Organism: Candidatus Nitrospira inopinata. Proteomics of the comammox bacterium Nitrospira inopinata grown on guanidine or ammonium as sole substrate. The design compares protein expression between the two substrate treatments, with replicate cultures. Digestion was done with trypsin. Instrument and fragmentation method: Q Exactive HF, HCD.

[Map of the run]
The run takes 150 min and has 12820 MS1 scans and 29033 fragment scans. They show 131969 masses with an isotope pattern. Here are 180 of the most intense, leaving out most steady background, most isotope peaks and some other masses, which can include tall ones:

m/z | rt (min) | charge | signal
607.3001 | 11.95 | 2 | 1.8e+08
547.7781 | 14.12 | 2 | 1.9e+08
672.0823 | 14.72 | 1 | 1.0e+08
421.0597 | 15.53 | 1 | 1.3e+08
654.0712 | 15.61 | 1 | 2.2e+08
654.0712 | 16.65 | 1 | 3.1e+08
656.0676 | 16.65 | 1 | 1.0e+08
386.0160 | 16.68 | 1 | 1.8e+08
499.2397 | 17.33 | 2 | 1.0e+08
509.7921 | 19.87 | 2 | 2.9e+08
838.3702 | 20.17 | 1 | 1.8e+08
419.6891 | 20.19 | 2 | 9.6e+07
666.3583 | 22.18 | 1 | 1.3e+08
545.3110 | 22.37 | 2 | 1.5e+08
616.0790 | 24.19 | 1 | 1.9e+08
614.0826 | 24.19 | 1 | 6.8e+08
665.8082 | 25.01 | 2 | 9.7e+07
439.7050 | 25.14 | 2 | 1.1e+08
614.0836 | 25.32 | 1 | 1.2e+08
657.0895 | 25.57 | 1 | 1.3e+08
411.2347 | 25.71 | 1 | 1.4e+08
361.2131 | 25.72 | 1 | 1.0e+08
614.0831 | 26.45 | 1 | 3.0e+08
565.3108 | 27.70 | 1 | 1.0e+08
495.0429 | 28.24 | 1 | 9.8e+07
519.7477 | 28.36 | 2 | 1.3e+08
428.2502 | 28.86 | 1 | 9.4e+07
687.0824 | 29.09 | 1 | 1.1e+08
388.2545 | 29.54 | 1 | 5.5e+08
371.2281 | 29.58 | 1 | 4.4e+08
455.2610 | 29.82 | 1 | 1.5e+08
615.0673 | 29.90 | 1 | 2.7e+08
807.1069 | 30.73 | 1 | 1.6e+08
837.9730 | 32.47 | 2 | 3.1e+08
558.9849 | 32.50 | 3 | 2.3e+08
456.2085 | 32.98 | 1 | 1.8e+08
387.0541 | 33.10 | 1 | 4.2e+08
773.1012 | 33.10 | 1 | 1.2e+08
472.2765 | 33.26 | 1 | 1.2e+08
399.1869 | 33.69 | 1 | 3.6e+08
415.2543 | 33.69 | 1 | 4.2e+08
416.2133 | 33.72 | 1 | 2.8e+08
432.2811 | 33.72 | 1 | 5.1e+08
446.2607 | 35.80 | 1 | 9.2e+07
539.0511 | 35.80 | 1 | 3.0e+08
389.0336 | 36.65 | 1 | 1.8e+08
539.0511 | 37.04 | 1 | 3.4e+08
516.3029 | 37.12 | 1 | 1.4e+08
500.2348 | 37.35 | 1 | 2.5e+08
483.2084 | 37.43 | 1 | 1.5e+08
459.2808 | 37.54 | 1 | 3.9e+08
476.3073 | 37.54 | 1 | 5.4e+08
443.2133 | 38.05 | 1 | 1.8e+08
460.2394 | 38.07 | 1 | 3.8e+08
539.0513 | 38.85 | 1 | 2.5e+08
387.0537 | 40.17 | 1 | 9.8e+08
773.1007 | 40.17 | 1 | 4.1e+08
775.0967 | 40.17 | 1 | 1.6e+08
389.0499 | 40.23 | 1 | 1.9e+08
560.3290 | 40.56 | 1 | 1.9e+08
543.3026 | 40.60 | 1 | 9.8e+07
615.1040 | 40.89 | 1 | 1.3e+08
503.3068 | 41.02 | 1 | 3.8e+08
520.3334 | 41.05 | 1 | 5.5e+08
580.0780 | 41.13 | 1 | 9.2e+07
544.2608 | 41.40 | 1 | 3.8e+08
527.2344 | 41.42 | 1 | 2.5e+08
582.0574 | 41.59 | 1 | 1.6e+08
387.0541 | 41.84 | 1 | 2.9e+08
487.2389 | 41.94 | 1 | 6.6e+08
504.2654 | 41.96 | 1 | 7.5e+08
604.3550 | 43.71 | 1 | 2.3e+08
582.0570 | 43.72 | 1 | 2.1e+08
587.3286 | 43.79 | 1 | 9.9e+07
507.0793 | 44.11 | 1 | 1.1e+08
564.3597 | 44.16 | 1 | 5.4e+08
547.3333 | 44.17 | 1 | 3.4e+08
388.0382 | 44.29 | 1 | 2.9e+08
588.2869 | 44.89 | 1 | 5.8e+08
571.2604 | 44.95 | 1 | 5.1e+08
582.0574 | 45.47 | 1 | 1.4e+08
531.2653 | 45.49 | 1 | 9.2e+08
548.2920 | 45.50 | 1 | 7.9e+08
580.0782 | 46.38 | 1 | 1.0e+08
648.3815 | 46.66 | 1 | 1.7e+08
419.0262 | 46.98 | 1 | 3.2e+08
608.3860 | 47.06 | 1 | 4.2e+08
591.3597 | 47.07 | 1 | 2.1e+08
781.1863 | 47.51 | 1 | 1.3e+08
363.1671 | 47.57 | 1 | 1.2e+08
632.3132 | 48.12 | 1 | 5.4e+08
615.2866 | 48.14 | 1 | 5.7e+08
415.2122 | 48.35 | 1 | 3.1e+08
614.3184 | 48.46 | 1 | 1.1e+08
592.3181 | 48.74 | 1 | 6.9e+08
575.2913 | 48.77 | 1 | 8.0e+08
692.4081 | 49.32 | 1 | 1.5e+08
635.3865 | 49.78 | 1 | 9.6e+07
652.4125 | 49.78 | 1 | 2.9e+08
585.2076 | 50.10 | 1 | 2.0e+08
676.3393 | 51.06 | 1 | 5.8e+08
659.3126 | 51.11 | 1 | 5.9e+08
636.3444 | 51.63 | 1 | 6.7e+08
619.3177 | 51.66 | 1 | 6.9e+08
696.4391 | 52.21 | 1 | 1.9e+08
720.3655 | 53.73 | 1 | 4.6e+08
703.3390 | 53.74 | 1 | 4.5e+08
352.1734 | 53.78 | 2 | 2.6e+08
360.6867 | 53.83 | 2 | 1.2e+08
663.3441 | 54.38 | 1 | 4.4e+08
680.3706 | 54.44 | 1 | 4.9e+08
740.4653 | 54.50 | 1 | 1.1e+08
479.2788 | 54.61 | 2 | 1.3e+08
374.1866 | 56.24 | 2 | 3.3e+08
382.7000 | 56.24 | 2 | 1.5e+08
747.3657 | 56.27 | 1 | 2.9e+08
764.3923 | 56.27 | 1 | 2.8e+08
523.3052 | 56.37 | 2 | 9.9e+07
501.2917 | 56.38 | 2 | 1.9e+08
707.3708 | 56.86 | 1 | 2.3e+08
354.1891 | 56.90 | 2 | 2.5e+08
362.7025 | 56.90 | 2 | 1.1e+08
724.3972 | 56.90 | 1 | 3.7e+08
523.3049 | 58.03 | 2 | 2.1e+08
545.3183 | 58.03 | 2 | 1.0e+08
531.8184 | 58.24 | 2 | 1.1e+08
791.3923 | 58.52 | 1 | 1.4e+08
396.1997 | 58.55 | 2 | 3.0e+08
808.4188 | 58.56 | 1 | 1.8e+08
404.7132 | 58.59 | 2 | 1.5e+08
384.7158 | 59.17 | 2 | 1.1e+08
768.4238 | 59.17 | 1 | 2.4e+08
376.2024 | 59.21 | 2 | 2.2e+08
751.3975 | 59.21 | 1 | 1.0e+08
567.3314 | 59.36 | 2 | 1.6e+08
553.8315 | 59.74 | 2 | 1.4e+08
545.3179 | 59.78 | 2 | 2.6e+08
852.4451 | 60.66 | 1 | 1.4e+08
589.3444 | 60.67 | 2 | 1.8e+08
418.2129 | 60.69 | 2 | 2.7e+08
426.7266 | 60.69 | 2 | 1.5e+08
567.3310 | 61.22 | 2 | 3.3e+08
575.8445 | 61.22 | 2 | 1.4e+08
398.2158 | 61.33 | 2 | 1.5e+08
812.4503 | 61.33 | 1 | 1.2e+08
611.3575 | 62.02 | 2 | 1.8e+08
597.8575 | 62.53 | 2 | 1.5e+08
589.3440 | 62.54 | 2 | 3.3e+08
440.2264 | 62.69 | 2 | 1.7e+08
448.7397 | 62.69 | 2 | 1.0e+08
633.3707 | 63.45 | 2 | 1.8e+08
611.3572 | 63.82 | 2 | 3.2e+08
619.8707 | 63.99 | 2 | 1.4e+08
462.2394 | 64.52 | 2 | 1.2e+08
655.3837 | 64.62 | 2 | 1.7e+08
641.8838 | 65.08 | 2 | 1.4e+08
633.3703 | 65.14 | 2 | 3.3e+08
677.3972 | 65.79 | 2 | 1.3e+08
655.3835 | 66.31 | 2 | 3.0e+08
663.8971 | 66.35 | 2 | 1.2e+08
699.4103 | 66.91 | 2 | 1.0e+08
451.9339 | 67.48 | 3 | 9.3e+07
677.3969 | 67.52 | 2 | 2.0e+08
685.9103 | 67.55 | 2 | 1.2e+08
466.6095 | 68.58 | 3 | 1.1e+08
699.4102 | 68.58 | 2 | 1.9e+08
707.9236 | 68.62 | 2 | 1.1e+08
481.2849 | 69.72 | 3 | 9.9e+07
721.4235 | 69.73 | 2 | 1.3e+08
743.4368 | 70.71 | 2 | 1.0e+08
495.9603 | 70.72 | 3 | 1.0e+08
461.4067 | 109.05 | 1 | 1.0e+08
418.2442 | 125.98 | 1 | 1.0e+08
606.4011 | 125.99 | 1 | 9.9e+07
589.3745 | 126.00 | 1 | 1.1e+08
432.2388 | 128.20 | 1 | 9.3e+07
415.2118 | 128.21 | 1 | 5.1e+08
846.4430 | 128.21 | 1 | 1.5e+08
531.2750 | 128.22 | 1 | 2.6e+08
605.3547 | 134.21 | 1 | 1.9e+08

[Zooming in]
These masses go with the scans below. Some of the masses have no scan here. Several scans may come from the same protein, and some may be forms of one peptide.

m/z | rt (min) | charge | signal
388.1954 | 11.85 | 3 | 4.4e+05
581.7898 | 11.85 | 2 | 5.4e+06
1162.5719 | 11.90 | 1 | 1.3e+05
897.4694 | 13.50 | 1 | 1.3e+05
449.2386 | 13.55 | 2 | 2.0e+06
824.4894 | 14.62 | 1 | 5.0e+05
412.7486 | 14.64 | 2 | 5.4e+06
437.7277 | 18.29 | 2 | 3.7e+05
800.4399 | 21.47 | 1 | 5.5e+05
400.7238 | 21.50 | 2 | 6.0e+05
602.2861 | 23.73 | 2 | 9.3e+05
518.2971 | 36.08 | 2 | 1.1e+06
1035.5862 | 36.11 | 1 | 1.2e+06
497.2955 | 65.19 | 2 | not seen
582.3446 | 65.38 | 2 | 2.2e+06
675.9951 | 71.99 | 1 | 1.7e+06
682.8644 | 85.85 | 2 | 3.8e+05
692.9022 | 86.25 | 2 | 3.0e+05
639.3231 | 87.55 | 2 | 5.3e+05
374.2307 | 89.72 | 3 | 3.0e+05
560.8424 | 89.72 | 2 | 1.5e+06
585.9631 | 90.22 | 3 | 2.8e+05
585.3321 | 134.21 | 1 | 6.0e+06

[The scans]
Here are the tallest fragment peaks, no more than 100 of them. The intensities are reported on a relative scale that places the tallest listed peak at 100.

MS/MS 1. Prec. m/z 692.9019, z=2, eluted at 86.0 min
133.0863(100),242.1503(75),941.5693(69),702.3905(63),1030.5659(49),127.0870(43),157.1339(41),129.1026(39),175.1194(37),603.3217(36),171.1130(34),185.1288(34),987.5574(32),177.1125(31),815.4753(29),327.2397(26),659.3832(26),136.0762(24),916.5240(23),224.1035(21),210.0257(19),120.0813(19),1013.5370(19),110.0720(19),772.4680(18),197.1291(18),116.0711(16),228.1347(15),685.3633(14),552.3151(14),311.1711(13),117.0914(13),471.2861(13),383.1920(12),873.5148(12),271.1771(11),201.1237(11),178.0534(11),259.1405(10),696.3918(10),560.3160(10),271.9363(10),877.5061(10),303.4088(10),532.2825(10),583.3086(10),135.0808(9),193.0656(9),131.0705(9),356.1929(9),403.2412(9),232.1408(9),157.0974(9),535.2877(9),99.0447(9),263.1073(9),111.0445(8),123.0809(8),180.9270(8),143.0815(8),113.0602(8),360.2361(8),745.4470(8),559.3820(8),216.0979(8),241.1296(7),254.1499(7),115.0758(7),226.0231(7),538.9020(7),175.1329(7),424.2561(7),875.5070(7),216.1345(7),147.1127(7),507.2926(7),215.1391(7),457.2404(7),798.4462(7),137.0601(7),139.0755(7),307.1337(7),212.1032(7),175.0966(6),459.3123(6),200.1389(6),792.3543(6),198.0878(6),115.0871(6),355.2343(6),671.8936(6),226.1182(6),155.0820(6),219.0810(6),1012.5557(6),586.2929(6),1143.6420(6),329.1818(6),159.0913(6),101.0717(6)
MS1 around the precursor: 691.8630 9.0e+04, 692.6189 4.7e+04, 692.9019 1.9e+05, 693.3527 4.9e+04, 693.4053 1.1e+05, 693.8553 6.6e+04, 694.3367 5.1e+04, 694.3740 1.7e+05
Match: IGAINTIVAEK[+43.0058]GR, highly likely
Protein: Shikimate dehydrogenase (NADP(+)) (aroE, A0A0S4KSJ4, Candidatus Nitrospira)
Explained peaks:
171.1130: b2
175.1194: y1
232.1408: y2
242.1503: b3
311.1711: internal-INT-H2O
327.2397: a4
329.1818: internal-INT
355.2343: b4
356.1929: internal-GAIN
403.2412: y3
532.2825: y4
552.3151: b6-H2O
586.2929: y5-NH3
603.3217: y5
685.3633: y6-NH3
702.3905: y6
798.4462: y7-NH3
815.4753: y7
916.5240: y8
1012.5557: y9-H2O
1013.5370: y9-NH3
1030.5659: y9
1143.6420: y10

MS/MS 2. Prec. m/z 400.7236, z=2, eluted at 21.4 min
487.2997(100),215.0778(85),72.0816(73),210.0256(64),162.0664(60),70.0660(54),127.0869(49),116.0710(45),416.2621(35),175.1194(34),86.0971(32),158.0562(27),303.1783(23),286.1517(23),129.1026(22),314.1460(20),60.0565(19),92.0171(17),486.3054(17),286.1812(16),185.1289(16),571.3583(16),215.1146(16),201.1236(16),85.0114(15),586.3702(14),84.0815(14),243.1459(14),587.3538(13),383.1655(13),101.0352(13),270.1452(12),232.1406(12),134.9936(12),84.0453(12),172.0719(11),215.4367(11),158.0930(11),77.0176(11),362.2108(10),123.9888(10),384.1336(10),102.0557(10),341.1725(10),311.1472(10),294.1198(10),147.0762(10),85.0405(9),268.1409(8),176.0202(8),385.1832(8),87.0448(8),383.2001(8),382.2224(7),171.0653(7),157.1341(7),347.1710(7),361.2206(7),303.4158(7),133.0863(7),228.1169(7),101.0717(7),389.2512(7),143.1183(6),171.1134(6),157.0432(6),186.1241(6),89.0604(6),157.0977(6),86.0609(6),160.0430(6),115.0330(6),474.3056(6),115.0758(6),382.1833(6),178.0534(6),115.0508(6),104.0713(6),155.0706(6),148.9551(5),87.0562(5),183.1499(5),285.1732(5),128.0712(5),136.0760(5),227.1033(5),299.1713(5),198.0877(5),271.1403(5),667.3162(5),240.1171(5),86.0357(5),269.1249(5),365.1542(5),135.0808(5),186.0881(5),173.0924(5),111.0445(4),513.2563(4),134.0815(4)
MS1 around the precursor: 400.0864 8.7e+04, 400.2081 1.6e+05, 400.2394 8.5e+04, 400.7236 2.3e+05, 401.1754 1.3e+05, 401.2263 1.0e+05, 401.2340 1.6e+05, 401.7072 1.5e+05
Match: [+43.0058]-GGGVALAGR, highly likely
Protein: Shikimate dehydrogenase (NADP(+)) (aroE, A0A0S4KSJ4, Candidatus Nitrospira)
Explained peaks:
72.0816: immonium V
86.0971: immonium L/I
101.0352: b1
158.0562: b2
158.0930: y1-NH3
175.1194: y1
215.0778: b3
215.1146: y2-NH3
232.1406: y2
285.1732: y6-NH3²⁺
286.1517: y3-NH3
303.1783: y3
314.1460: b4
385.1832: b5
416.2621: y4
487.2997: y5
586.3702: y6

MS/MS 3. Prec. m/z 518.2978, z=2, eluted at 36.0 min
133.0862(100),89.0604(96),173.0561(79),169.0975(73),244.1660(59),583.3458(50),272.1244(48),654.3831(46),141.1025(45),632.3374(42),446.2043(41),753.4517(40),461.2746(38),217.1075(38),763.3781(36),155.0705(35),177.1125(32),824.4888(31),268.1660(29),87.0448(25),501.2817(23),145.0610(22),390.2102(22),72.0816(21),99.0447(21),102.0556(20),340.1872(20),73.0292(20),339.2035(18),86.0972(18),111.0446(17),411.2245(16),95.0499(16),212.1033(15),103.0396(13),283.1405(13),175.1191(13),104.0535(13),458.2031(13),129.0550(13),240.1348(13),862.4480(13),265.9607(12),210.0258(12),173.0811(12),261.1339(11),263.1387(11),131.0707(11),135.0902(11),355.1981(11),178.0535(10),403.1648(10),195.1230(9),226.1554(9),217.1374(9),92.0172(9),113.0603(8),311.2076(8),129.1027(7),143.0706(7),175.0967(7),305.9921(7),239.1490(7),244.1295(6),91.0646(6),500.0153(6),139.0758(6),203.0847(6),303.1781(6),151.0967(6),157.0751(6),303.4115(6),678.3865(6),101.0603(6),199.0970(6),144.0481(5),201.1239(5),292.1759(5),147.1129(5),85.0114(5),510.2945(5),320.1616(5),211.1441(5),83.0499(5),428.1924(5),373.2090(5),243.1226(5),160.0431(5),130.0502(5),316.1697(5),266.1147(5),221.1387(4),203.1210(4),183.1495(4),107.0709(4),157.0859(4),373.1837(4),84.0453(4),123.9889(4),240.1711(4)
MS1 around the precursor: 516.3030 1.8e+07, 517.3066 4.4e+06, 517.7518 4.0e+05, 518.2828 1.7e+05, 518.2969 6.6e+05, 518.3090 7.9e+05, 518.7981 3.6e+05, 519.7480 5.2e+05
Match: [+43.0058]-APAVAPIEPK, highly likely
Protein: Histone protein (NITINOP_1822, A0A0S4KU28, Candidatus Nitrospira)
Explained peaks:
72.0816: immonium V
84.0453: immonium E-H2O
86.0972: immonium L/I
102.0556: immonium E
129.1027: y1-H2O
147.1129: y1
212.1033: b2
226.1554: y2-H2O
244.1660: y2
268.1660: internal-PAV
283.1405: b3
292.1759: y5²⁺
339.2035: internal-PAVA
340.1872: internal-PIE
355.1981: y3-H2O
373.2090: y3
411.2245: internal-APIE
461.2746: y9²⁺
583.3458: y5
654.3831: y6
753.4517: y7
824.4888: y8

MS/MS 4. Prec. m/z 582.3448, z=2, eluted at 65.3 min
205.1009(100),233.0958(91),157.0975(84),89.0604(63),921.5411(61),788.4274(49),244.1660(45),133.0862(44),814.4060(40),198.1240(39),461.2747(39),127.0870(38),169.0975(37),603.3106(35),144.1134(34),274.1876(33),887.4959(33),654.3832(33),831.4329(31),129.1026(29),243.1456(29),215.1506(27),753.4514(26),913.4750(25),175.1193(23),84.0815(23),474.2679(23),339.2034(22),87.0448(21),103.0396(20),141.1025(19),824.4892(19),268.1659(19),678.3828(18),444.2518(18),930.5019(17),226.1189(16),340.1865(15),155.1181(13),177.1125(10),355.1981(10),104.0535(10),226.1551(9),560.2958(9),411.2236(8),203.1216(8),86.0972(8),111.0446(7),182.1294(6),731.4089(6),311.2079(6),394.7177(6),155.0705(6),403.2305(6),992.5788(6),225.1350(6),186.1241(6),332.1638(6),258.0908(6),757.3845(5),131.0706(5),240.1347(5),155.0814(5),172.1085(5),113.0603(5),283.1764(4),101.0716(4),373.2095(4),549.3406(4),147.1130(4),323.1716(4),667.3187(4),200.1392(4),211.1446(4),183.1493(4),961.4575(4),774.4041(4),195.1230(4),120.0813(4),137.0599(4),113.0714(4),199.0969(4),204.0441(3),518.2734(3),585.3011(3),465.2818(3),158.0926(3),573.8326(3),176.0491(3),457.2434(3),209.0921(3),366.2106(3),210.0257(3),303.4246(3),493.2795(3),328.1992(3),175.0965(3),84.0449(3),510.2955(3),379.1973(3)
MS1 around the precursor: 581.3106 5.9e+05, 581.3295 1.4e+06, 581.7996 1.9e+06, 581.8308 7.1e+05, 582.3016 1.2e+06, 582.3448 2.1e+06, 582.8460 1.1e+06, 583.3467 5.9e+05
Relative to scan 3, this peptide measures about 128.09 Da heavier. Shared peaks include that scan's y1, y2, y3, y6, y7, y8 and y9²⁺.
Match: K[+43.0058]APAVAPIEPK, highly likely
Protein: Histone protein (NITINOP_1822, A0A0S4KU28, Candidatus Nitrospira)
Explained peaks:
84.0449: immonium E-H2O
84.0815: immonium K-NH3
86.0972: immonium L/I
129.1026: y1-H2O
144.1134: a1
147.1130: y1
215.1506: a2
225.1350: b2-H2O
226.1189: b2-NH3
226.1551: y2-H2O
240.1347: internal-APA
243.1456: b2
244.1660: y2
268.1659: internal-PAV
323.1716: b3-NH3
339.2034: internal-APAV
340.1865: internal-PIE
355.1981: y3-H2O
373.2095: y3
411.2236: internal-APIE
461.2747: y9²⁺
493.2795: b5-NH3
549.3406: internal-PAVAPI
573.8326: precursor-NH3²⁺
654.3832: y6
753.4514: y7
824.4892: y8
921.5411: y9
992.5788: y10

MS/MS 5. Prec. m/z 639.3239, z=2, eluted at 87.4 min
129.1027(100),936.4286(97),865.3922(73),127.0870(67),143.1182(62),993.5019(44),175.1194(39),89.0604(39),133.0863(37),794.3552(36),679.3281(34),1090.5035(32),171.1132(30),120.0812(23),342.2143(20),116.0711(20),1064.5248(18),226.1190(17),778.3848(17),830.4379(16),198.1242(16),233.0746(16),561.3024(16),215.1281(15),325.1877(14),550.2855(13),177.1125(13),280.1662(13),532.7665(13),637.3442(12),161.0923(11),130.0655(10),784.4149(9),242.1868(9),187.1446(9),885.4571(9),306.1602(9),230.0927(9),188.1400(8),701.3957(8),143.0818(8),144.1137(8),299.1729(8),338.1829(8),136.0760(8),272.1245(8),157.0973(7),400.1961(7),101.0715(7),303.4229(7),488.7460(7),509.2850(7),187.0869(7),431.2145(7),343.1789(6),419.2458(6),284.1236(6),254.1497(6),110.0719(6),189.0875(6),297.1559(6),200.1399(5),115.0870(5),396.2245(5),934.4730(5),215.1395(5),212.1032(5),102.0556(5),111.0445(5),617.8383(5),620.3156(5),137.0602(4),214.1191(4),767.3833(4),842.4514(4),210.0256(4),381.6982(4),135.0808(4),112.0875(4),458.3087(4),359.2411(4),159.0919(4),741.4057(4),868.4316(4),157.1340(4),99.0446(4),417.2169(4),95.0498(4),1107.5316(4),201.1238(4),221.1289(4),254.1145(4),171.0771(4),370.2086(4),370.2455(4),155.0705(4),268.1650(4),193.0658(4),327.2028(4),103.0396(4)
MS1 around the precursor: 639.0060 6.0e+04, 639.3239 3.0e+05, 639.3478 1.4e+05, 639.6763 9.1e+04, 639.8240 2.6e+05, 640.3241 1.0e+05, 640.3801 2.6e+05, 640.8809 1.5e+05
Match: [+43.0058]-AVKAADEMLMR, about even; AVK[+43.0058]AADEMLMR, less likely
Protein: Amidohydrolase (NITINOP_2052, A0A0S4KUP1, Candidatus Nitrospira)
Explained peaks for the first candidate:
102.0556: immonium E
112.0875: immonium R-NH3
175.1194: y1
214.1191: b2
306.1602: y2
325.1877: b3-NH3
342.2143: b3
370.2455: internal-VKAA
396.2245: b4-NH3
419.2458: y3
532.7665: y9²⁺
550.2855: y4
679.3281: y5
794.3552: y6
865.3922: y7
936.4286: y8
1064.5248: y9

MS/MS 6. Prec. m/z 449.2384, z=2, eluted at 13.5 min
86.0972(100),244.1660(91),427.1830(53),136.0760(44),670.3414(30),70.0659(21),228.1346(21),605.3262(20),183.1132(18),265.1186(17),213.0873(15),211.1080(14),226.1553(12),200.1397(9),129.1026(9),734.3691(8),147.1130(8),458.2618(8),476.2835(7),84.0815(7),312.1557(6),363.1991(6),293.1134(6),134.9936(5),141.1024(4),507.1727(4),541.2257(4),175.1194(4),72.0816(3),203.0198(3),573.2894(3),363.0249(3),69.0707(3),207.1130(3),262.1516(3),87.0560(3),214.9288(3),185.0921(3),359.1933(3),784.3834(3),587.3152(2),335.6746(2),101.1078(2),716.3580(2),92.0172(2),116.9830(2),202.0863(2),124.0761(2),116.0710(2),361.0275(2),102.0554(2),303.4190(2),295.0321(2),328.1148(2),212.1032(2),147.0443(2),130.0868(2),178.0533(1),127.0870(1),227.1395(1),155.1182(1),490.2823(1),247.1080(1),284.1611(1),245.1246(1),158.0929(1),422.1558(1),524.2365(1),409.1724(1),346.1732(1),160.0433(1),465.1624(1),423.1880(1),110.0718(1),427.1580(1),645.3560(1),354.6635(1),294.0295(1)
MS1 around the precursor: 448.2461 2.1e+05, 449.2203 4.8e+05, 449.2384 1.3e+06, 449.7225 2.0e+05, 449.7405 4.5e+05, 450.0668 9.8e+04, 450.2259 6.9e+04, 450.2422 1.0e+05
Match: INPDVDPK, almost certain
Protein: Diaminopimelate decarboxylase (lysA, A0A0S4KST6, Candidatus Nitrospira)
Explained peaks:
70.0659: immonium P
72.0816: immonium V
84.0815: immonium K-NH3
86.0972: immonium L/I
87.0560: immonium N
101.1078: immonium K
129.1026: y1-H2O
130.0868: y1-NH3
147.1130: y1
185.0921: internal-PD-CO
200.1397: a2
211.1080: b2-NH3
212.1032: internal-NP
213.0873: internal-PD
226.1553: y2-H2O
227.1395: y2-NH3
228.1346: b2
244.1660: y2
312.1557: internal-PDV
335.6746: y6²⁺
359.1933: y3
423.1880: b4-NH3
427.1830: internal-PDVD
458.2618: y4
524.2365: internal-PDVDP
573.2894: y5
670.3414: y6
784.3834: y7

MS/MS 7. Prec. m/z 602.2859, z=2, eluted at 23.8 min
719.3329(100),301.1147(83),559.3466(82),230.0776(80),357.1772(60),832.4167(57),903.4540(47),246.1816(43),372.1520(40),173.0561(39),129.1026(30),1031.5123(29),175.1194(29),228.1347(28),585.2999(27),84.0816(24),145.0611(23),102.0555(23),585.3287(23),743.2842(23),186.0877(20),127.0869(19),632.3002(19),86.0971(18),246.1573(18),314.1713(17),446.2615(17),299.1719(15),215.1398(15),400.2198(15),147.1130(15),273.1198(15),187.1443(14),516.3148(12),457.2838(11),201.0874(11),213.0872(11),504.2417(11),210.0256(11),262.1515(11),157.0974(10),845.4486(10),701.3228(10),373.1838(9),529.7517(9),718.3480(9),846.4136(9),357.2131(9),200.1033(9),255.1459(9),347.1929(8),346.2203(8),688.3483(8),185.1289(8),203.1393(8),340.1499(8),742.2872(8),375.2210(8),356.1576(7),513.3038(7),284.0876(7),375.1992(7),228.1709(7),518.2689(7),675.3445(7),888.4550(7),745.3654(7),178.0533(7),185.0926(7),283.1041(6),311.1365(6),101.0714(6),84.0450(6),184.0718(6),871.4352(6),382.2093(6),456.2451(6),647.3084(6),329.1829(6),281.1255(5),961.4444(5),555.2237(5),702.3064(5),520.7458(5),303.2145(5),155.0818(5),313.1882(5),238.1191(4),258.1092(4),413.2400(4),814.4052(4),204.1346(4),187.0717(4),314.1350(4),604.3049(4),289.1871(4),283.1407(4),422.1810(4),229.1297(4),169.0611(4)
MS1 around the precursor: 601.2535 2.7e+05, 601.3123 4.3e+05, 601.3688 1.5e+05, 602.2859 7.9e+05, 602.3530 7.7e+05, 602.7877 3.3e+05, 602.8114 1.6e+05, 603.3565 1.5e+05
Match: [+43.0058]-EGAALSQEEAR, highly likely
Protein: Propionyl-CoA carboxylase (pccB, A0A0S4KN96, Candidatus Nitrospira)
Explained peaks:
84.0450: immonium E-H2O
86.0971: immonium L/I
101.0714: immonium Q
102.0555: immonium E
145.0611: a1
173.0561: b1
175.1194: y1
185.1289: internal-AL
200.1033: internal-GAA
201.0874: internal-EA
229.1297: y2-NH3
230.0776: b2
246.1573: y2
258.1092: internal-QE
273.1198: a3
283.1041: b3-H2O
301.1147: b3
313.1882: internal-GAAL
329.1829: internal-LSQ
372.1520: b4
375.1992: y3
400.2198: internal-ALSQ
504.2417: y4
632.3002: y5
701.3228: y6-H2O
702.3064: y6-NH3
719.3329: y6
814.4052: y7-H2O
832.4167: y7
903.4540: y8
1031.5123: y10

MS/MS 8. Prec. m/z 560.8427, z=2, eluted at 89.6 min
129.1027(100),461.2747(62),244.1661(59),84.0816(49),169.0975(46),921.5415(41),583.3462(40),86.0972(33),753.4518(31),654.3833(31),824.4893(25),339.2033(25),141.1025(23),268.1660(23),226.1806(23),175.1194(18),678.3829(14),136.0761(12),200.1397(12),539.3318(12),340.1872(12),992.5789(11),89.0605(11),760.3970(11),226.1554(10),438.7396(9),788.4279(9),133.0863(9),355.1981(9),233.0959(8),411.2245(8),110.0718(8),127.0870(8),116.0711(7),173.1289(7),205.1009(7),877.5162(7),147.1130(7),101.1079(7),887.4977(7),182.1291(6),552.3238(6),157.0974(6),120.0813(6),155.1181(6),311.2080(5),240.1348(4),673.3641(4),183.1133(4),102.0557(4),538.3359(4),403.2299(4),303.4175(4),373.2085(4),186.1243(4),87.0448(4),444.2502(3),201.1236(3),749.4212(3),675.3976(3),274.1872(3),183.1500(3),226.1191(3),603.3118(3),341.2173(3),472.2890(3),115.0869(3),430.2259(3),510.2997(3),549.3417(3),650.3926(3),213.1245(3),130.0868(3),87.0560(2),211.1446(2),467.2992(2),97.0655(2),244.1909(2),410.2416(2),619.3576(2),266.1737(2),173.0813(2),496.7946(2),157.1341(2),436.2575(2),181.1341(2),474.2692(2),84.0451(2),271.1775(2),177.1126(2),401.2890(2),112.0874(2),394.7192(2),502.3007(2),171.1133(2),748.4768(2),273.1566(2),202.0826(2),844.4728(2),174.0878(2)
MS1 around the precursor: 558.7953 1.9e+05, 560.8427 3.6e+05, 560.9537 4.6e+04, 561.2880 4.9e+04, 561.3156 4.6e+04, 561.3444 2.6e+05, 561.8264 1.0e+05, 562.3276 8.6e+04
Against scan 4, the neutral mass is about 43.00 Da lighter. Recurring here: scan 4's y2, y3, y6, y7, y8, y9, y9²⁺ and y10. Shifted by that mass: scan 4's b2 to 200.1397.
Match: KAPAVAPIEPK, almost certain
Protein: Histone protein (NITINOP_1822, A0A0S4KU28, Candidatus Nitrospira)
Explained peaks:
84.0451: immonium E-H2O
84.0816: immonium K-NH3
86.0972: immonium L/I
101.1079: a1
102.0557: immonium E
129.1027: y1-H2O
130.0868: y1-NH3
147.1130: y1
182.1291: b2-H2O
183.1133: b2-NH3
200.1397: b2
226.1554: y2-H2O
240.1348: internal-APA
244.1661: y2
268.1660: internal-PAV
339.2033: internal-APAV
340.1872: internal-PIE
355.1981: y3-H2O
373.2085: y3
411.2245: internal-APIE
436.2575: internal-PAVAP
461.2747: y9²⁺
467.2992: b5
496.7946: y10²⁺
538.3359: b6
549.3417: internal-PAVAPI
552.3238: precursor-NH3²⁺
583.3462: y5
654.3833: y6
748.4768: b8
753.4518: y7
824.4893: y8
877.5162: b9
921.5415: y9
992.5789: y10

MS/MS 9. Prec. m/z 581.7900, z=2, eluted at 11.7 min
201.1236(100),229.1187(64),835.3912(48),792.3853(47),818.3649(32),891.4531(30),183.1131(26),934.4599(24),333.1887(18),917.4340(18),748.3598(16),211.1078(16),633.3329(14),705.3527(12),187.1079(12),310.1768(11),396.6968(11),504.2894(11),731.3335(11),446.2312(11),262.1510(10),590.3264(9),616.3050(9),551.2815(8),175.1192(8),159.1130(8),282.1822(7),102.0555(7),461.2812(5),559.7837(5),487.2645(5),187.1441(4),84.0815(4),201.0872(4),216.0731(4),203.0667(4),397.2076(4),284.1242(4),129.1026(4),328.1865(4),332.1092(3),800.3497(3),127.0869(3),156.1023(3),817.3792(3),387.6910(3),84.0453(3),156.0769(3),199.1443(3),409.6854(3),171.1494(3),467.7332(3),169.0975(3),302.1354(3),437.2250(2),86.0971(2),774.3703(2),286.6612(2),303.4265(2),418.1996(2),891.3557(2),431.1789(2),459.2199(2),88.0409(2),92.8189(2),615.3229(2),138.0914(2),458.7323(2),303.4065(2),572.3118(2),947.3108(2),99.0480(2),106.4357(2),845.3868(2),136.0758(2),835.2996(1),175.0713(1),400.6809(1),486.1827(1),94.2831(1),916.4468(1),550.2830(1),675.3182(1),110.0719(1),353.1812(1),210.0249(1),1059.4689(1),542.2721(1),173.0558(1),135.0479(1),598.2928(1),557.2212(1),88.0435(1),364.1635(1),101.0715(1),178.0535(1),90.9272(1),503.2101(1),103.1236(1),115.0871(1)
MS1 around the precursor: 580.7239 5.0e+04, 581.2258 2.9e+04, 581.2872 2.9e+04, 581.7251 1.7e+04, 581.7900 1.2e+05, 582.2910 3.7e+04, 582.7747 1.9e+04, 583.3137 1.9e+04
Match: EVVSDEK[+43.0058]ASR, highly likely
Protein: Histone protein (NITINOP_1822, A0A0S4KU28, Candidatus Nitrospira)
Explained peaks:
84.0453: immonium E-H2O
88.0409: immonium D
102.0555: a1
159.1130: internal-VS-CO
169.0975: internal-VS-H2O
171.1494: internal-VV-CO
175.0713: internal-SD-CO
175.1192: y1
187.1079: internal-VS
199.1443: internal-VV
201.1236: a2
203.0667: internal-SD
211.1078: b2-H2O
229.1187: b2
262.1510: y2
284.1242: internal-VSD-H2O
302.1354: internal-VSD
310.1768: b3-H2O
328.1865: b3
332.1092: internal-SDE
333.1887: y3
397.2076: b4-H2O
409.6854: y7-NH3²⁺
418.1996: y7²⁺
431.1789: internal-VSDE
458.7323: y8-H2O²⁺
459.2199: y8-NH3²⁺
467.7332: y8²⁺
487.2645: y4-NH3
503.2101: internal-SDEK[+43.0058]
504.2894: y4
615.3229: y5-H2O
616.3050: y5-NH3
633.3329: y5
731.3335: y6-NH3
748.3598: y6
817.3792: y7-H2O
818.3649: y7-NH3
835.3912: y7
916.4468: y8-H2O
917.4340: y8-NH3
934.4599: y8

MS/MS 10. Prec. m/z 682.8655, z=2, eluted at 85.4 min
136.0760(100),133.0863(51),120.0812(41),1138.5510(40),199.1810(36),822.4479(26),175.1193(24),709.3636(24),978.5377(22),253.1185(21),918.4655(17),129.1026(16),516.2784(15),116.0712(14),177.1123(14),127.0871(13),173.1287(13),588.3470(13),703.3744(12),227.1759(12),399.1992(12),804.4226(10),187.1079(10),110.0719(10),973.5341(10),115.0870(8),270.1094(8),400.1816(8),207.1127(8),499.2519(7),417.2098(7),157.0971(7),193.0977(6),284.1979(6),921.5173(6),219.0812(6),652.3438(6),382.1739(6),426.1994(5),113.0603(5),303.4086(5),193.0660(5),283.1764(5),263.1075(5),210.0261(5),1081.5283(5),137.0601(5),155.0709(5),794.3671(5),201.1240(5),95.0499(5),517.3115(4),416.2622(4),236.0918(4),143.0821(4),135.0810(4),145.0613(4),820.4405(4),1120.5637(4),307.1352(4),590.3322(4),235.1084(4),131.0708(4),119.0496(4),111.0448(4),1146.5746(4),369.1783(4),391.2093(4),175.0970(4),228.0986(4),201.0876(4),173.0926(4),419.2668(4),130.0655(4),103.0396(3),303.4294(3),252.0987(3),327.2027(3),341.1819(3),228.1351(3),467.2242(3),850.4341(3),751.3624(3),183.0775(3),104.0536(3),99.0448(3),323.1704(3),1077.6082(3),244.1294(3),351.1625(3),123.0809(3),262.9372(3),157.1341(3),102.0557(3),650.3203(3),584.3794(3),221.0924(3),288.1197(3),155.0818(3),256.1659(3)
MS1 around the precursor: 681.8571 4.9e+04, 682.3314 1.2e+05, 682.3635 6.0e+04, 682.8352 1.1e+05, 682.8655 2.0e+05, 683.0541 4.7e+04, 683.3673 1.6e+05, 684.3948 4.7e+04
Match: LIGYNTDATGALR, almost certain
Protein: Shikimate dehydrogenase (NADP(+)) (aroE, A0A0S4KSJ4, Candidatus Nitrospira)
Explained peaks:
136.0760: immonium Y
175.1193: y1
199.1810: a2
227.1759: b2
270.1094: internal-TDA-H2O
284.1979: b3
288.1197: internal-TDA
416.2622: y4
517.3115: y5
588.3470: y6
703.3744: y7
804.4226: y8
918.4655: y9
1081.5283: y10
1138.5510: y11

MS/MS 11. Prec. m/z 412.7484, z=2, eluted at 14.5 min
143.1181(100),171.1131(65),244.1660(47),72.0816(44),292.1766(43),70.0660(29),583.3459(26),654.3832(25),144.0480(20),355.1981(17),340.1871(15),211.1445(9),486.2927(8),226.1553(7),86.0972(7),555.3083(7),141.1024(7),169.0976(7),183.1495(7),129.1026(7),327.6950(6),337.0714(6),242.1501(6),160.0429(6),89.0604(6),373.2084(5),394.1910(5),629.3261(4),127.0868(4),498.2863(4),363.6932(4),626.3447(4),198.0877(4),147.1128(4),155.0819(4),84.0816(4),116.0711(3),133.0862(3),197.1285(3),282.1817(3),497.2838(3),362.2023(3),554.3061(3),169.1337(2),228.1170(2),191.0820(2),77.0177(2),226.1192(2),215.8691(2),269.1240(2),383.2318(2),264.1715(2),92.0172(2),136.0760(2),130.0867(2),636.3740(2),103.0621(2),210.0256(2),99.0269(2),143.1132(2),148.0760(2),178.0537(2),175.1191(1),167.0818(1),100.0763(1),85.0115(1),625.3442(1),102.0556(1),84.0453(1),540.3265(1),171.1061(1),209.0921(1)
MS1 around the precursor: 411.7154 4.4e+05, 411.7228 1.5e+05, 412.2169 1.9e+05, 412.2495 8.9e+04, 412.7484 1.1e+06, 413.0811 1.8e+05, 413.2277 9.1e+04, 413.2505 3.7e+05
Against scan 8, this peptide measures about 296.19 Da lighter. Recurring here: scan 8's y1, y2, y3, y5 and y6. Moved by the same mass: scan 8's b5 to 171.1131 (b2 here), b6 to 242.1501 (b3 here).
Match: AVAPIEPK, almost certain
Protein: Histone protein (NITINOP_1822, A0A0S4KU28, Candidatus Nitrospira)
Explained peaks:
70.0660: immonium P
72.0816: immonium V
84.0453: immonium E-H2O
84.0816: immonium K-NH3
86.0972: immonium L/I
102.0556: immonium E
129.1026: y1-H2O
130.0867: y1-NH3
141.1024: internal-AP-CO
143.1181: a2
147.1128: y1
169.0976: internal-AP
171.1131: b2
183.1495: internal-PI-CO
211.1445: internal-PI
226.1553: y2-H2O
242.1501: b3
244.1660: y2
282.1817: internal-API
292.1766: y5²⁺
327.6950: y6²⁺
340.1871: internal-PIE
355.1981: y3-H2O
373.2084: y3
486.2927: y4
583.3459: y5
636.3740: y6-H2O
654.3832: y6

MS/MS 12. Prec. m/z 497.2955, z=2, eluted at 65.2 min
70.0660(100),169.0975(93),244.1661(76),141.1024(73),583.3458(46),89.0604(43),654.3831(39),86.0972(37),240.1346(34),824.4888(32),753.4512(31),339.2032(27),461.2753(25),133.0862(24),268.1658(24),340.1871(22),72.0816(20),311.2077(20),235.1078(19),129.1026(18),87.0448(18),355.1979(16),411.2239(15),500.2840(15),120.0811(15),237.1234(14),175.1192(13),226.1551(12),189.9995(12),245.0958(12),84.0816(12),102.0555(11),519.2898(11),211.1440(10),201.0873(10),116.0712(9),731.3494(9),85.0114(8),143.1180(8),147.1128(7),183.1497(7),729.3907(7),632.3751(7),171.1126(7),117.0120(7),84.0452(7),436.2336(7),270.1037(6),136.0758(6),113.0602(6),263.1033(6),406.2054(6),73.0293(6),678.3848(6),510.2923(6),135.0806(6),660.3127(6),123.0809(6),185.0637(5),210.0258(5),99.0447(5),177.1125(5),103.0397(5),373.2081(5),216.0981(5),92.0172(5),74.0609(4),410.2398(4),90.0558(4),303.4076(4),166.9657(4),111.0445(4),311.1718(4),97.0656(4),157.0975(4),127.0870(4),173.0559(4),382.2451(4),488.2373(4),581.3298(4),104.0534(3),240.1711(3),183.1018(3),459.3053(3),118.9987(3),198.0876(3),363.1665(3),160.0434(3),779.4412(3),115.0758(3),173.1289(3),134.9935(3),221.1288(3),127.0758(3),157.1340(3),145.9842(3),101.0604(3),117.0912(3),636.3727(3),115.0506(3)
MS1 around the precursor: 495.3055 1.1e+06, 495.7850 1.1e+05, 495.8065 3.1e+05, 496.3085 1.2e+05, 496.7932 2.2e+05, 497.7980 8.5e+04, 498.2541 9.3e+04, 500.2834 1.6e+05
Match: APAVAPIEPK selected as M+1, almost certain
Protein: Histone protein (NITINOP_1822, A0A0S4KU28, Candidatus Nitrospira)
Explained peaks:
70.0660: immonium P
72.0816: immonium V
84.0452: immonium E-H2O
84.0816: immonium K-NH3
86.0972: immonium L/I
102.0555: immonium E
129.1026: y1-H2O
141.1024: a2
143.1180: internal-AV-CO
147.1128: y1
169.0975: b2
171.1126: internal-AV
183.1497: internal-PI-CO
211.1440: internal-PI
226.1551: y2-H2O
240.1346: b3
244.1661: y2
268.1658: internal-PAV
311.2077: a4
339.2032: b4
340.1871: internal-PIE
355.1979: y3-H2O
373.2081: y3
382.2451: a5
410.2398: b5
411.2239: internal-APIE
461.2753: y9²⁺
583.3458: y5
636.3727: y6-H2O
654.3831: y6
753.4512: y7
824.4888: y8

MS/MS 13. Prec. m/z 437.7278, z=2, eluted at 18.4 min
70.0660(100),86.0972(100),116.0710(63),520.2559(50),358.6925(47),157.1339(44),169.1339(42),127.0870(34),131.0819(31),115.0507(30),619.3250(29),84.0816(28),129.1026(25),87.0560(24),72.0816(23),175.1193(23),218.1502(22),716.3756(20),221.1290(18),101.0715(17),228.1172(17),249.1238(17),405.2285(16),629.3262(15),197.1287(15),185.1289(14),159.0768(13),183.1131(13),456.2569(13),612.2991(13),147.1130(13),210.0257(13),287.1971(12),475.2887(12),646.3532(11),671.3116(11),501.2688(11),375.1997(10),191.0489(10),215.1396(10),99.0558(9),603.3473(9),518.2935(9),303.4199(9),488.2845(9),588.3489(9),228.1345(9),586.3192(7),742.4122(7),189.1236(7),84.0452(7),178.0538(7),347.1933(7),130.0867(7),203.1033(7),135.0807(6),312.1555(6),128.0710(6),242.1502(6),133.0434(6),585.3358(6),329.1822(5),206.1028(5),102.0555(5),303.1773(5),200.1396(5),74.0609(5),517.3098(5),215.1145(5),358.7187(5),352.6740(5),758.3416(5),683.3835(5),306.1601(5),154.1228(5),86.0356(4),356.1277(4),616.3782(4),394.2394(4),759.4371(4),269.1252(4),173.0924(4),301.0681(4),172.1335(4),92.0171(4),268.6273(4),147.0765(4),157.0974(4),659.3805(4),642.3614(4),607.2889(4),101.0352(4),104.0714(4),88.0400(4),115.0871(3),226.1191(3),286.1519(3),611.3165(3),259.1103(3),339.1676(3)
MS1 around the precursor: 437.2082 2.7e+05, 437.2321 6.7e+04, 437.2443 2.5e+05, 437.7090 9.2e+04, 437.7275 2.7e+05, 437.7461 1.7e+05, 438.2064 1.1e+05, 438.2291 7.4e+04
Match: SAPVDVMR, highly likely
Protein: Shikimate dehydrogenase (NADP(+)) (aroE, A0A0S4KSJ4, Candidatus Nitrospira)
Explained peaks:
70.0660: immonium P
72.0816: immonium V
88.0400: immonium D
131.0819: a2
159.0768: b2
175.1193: y1
228.1345: a3
306.1601: y2
312.1555: internal-PVD
358.6925: y6²⁺
405.2285: y3
520.2559: y4
619.3250: y5
716.3756: y6

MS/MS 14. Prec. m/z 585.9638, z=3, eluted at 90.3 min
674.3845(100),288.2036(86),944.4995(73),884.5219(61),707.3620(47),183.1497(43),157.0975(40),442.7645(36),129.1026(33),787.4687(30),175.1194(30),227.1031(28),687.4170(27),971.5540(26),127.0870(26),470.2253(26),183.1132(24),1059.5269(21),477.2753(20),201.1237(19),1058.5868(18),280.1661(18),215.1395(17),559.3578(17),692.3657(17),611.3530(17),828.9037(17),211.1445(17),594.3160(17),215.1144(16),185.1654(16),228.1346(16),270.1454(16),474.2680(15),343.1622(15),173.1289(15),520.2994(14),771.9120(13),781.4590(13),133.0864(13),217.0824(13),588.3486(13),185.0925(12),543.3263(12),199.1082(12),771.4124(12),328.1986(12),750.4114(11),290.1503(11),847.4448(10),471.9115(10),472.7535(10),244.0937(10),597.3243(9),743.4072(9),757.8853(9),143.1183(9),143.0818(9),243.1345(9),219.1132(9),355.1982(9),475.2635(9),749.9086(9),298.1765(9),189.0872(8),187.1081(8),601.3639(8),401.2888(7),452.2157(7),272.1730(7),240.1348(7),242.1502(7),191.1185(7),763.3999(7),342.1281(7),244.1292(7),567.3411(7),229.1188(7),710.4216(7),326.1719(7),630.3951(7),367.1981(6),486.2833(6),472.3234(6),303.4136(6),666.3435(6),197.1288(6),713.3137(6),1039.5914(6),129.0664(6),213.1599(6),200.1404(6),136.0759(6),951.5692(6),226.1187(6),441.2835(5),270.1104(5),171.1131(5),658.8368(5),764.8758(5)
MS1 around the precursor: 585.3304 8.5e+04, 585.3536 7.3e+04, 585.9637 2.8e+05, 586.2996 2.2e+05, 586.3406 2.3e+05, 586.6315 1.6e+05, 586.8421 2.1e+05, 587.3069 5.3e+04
Match: VGADPEKDPC[+57.0215]GASAILR, almost certain
Protein: Uncharacterized protein (NITINOP_0477, A0A0S4KQ22, Candidatus Nitrospira)
Explained peaks:
129.1026: a2
157.0975: b2
175.1194: y1
200.1404: a3
228.1346: b3
244.0937: internal-GAD
288.2036: y2
342.1281: internal-DPE
343.1622: b4
355.1982: internal-PEK
401.2888: y3
470.2253: internal-DPEK
472.3234: y4
472.7535: y9²⁺
559.3578: y5
594.3160: y11²⁺
630.3951: y6
658.8368: y12²⁺
687.4170: y7
707.3620: y13²⁺
764.8758: y14²⁺
828.9037: y16²⁺
847.4448: y8
944.4995: y9
1059.5269: y10

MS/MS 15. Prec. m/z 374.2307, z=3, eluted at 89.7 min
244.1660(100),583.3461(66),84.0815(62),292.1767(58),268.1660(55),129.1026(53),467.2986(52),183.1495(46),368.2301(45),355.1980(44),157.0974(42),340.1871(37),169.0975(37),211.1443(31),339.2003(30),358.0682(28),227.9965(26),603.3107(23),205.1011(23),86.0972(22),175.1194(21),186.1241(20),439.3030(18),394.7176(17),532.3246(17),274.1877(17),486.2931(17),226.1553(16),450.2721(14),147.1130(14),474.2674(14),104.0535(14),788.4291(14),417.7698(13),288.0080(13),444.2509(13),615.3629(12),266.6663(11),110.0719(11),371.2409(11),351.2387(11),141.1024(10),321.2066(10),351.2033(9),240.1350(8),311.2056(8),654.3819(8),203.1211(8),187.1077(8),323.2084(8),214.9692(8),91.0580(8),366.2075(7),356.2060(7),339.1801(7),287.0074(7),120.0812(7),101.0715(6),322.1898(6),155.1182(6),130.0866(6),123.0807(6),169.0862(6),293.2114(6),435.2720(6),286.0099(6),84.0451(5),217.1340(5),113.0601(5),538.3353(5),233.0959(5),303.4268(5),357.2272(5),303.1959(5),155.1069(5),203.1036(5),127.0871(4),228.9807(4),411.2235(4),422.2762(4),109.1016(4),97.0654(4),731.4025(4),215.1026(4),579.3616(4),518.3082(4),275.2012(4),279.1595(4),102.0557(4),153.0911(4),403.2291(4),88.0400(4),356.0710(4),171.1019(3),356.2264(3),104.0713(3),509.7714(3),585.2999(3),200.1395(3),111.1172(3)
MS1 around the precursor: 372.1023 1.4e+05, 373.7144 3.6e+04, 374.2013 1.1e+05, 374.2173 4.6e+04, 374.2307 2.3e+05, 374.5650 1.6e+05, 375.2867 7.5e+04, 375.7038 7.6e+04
The same neutral mass as scan 8, in a different charge state and at about the same time. The peaks in common include scan 8's b2, b5, b6, y1, y2, y5 and y6.
Match: KAPAVAPIEPK, almost certain
Protein: Histone protein (NITINOP_1822, A0A0S4KU28, Candidatus Nitrospira)
Explained peaks:
84.0451: immonium E-H2O
84.0815: immonium K-NH3
86.0972: immonium L/I
102.0557: immonium E
129.1026: y1-H2O
130.0866: y1-NH3
147.1130: y1
187.1077: y3²⁺
200.1395: b2
226.1553: y2-H2O
240.1350: internal-APA
244.1660: y2
268.1660: internal-PAV
292.1767: y5²⁺
339.2003: internal-APAV
340.1871: internal-PIE
351.2033: b4-NH3
355.1980: y3-H2O
368.2301: b4
411.2235: internal-APIE
439.3030: a5
450.2721: b5-NH3
467.2986: b5
486.2931: y4
538.3353: b6
583.3461: y5
654.3819: y6

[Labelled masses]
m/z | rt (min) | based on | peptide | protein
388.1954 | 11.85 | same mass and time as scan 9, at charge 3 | EVVSDEK[+43.0058]ASR | Histone protein (A0A0S4KU28)
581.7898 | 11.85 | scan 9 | EVVSDEK[+43.0058]ASR | Histone protein (A0A0S4KU28)
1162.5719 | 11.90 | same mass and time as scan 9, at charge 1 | EVVSDEK[+43.0058]ASR | Histone protein (A0A0S4KU28)
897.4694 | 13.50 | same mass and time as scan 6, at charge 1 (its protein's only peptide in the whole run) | INPDVDPK | lysA (rests on one peptide)
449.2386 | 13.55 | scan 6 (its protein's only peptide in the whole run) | INPDVDPK | lysA (rests on one peptide)
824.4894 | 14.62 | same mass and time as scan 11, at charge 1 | AVAPIEPK | Histone protein (A0A0S4KU28)
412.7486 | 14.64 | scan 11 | AVAPIEPK | Histone protein (A0A0S4KU28)
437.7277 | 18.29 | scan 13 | SAPVDVMR | aroE
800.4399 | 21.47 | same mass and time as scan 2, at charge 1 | [+43.0058]-GGGVALAGR | aroE
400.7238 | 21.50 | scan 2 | [+43.0058]-GGGVALAGR | aroE
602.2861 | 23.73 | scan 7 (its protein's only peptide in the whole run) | [+43.0058]-EGAALSQEEAR | pccB (rests on one peptide)
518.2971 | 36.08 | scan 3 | [+43.0058]-APAVAPIEPK | Histone protein (A0A0S4KU28)
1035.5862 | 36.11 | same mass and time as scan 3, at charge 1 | [+43.0058]-APAVAPIEPK | Histone protein (A0A0S4KU28)
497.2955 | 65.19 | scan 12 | APAVAPIEPK selected as M+1 | Histone protein (A0A0S4KU28)
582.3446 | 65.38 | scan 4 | K[+43.0058]APAVAPIEPK | Histone protein (A0A0S4KU28)
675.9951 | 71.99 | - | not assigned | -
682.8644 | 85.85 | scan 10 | LIGYNTDATGALR | aroE
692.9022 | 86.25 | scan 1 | IGAINTIVAEK[+43.0058]GR | aroE
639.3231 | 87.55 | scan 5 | [+43.0058]-AVKAADEMLMR (site uncertain) | Amidohydrolase (A0A0S4KUP1)
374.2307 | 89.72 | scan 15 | KAPAVAPIEPK | Histone protein (A0A0S4KU28)
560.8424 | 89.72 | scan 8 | KAPAVAPIEPK | Histone protein (A0A0S4KU28)
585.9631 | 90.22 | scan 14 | VGADPEKDPC[+57.0215]GASAILR | Uncharacterized protein (A0A0S4KQ22)
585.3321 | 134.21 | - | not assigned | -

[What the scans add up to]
- Scans 1, 2, 10 and 13: 4 peptides of Shikimate dehydrogenase (NADP(+)) (aroE, A0A0S4KSJ4, Candidatus Nitrospira). These scans cover residues 87-112, 116-124 and 269-276 of its 284 residues.
- Scans 3, 4, 8, 9, 11, 12 and 15: 4 peptides of Histone protein (NITINOP_1822, A0A0S4KU28, Candidatus Nitrospira). These scans cover residues 80-100 of its 155 residues.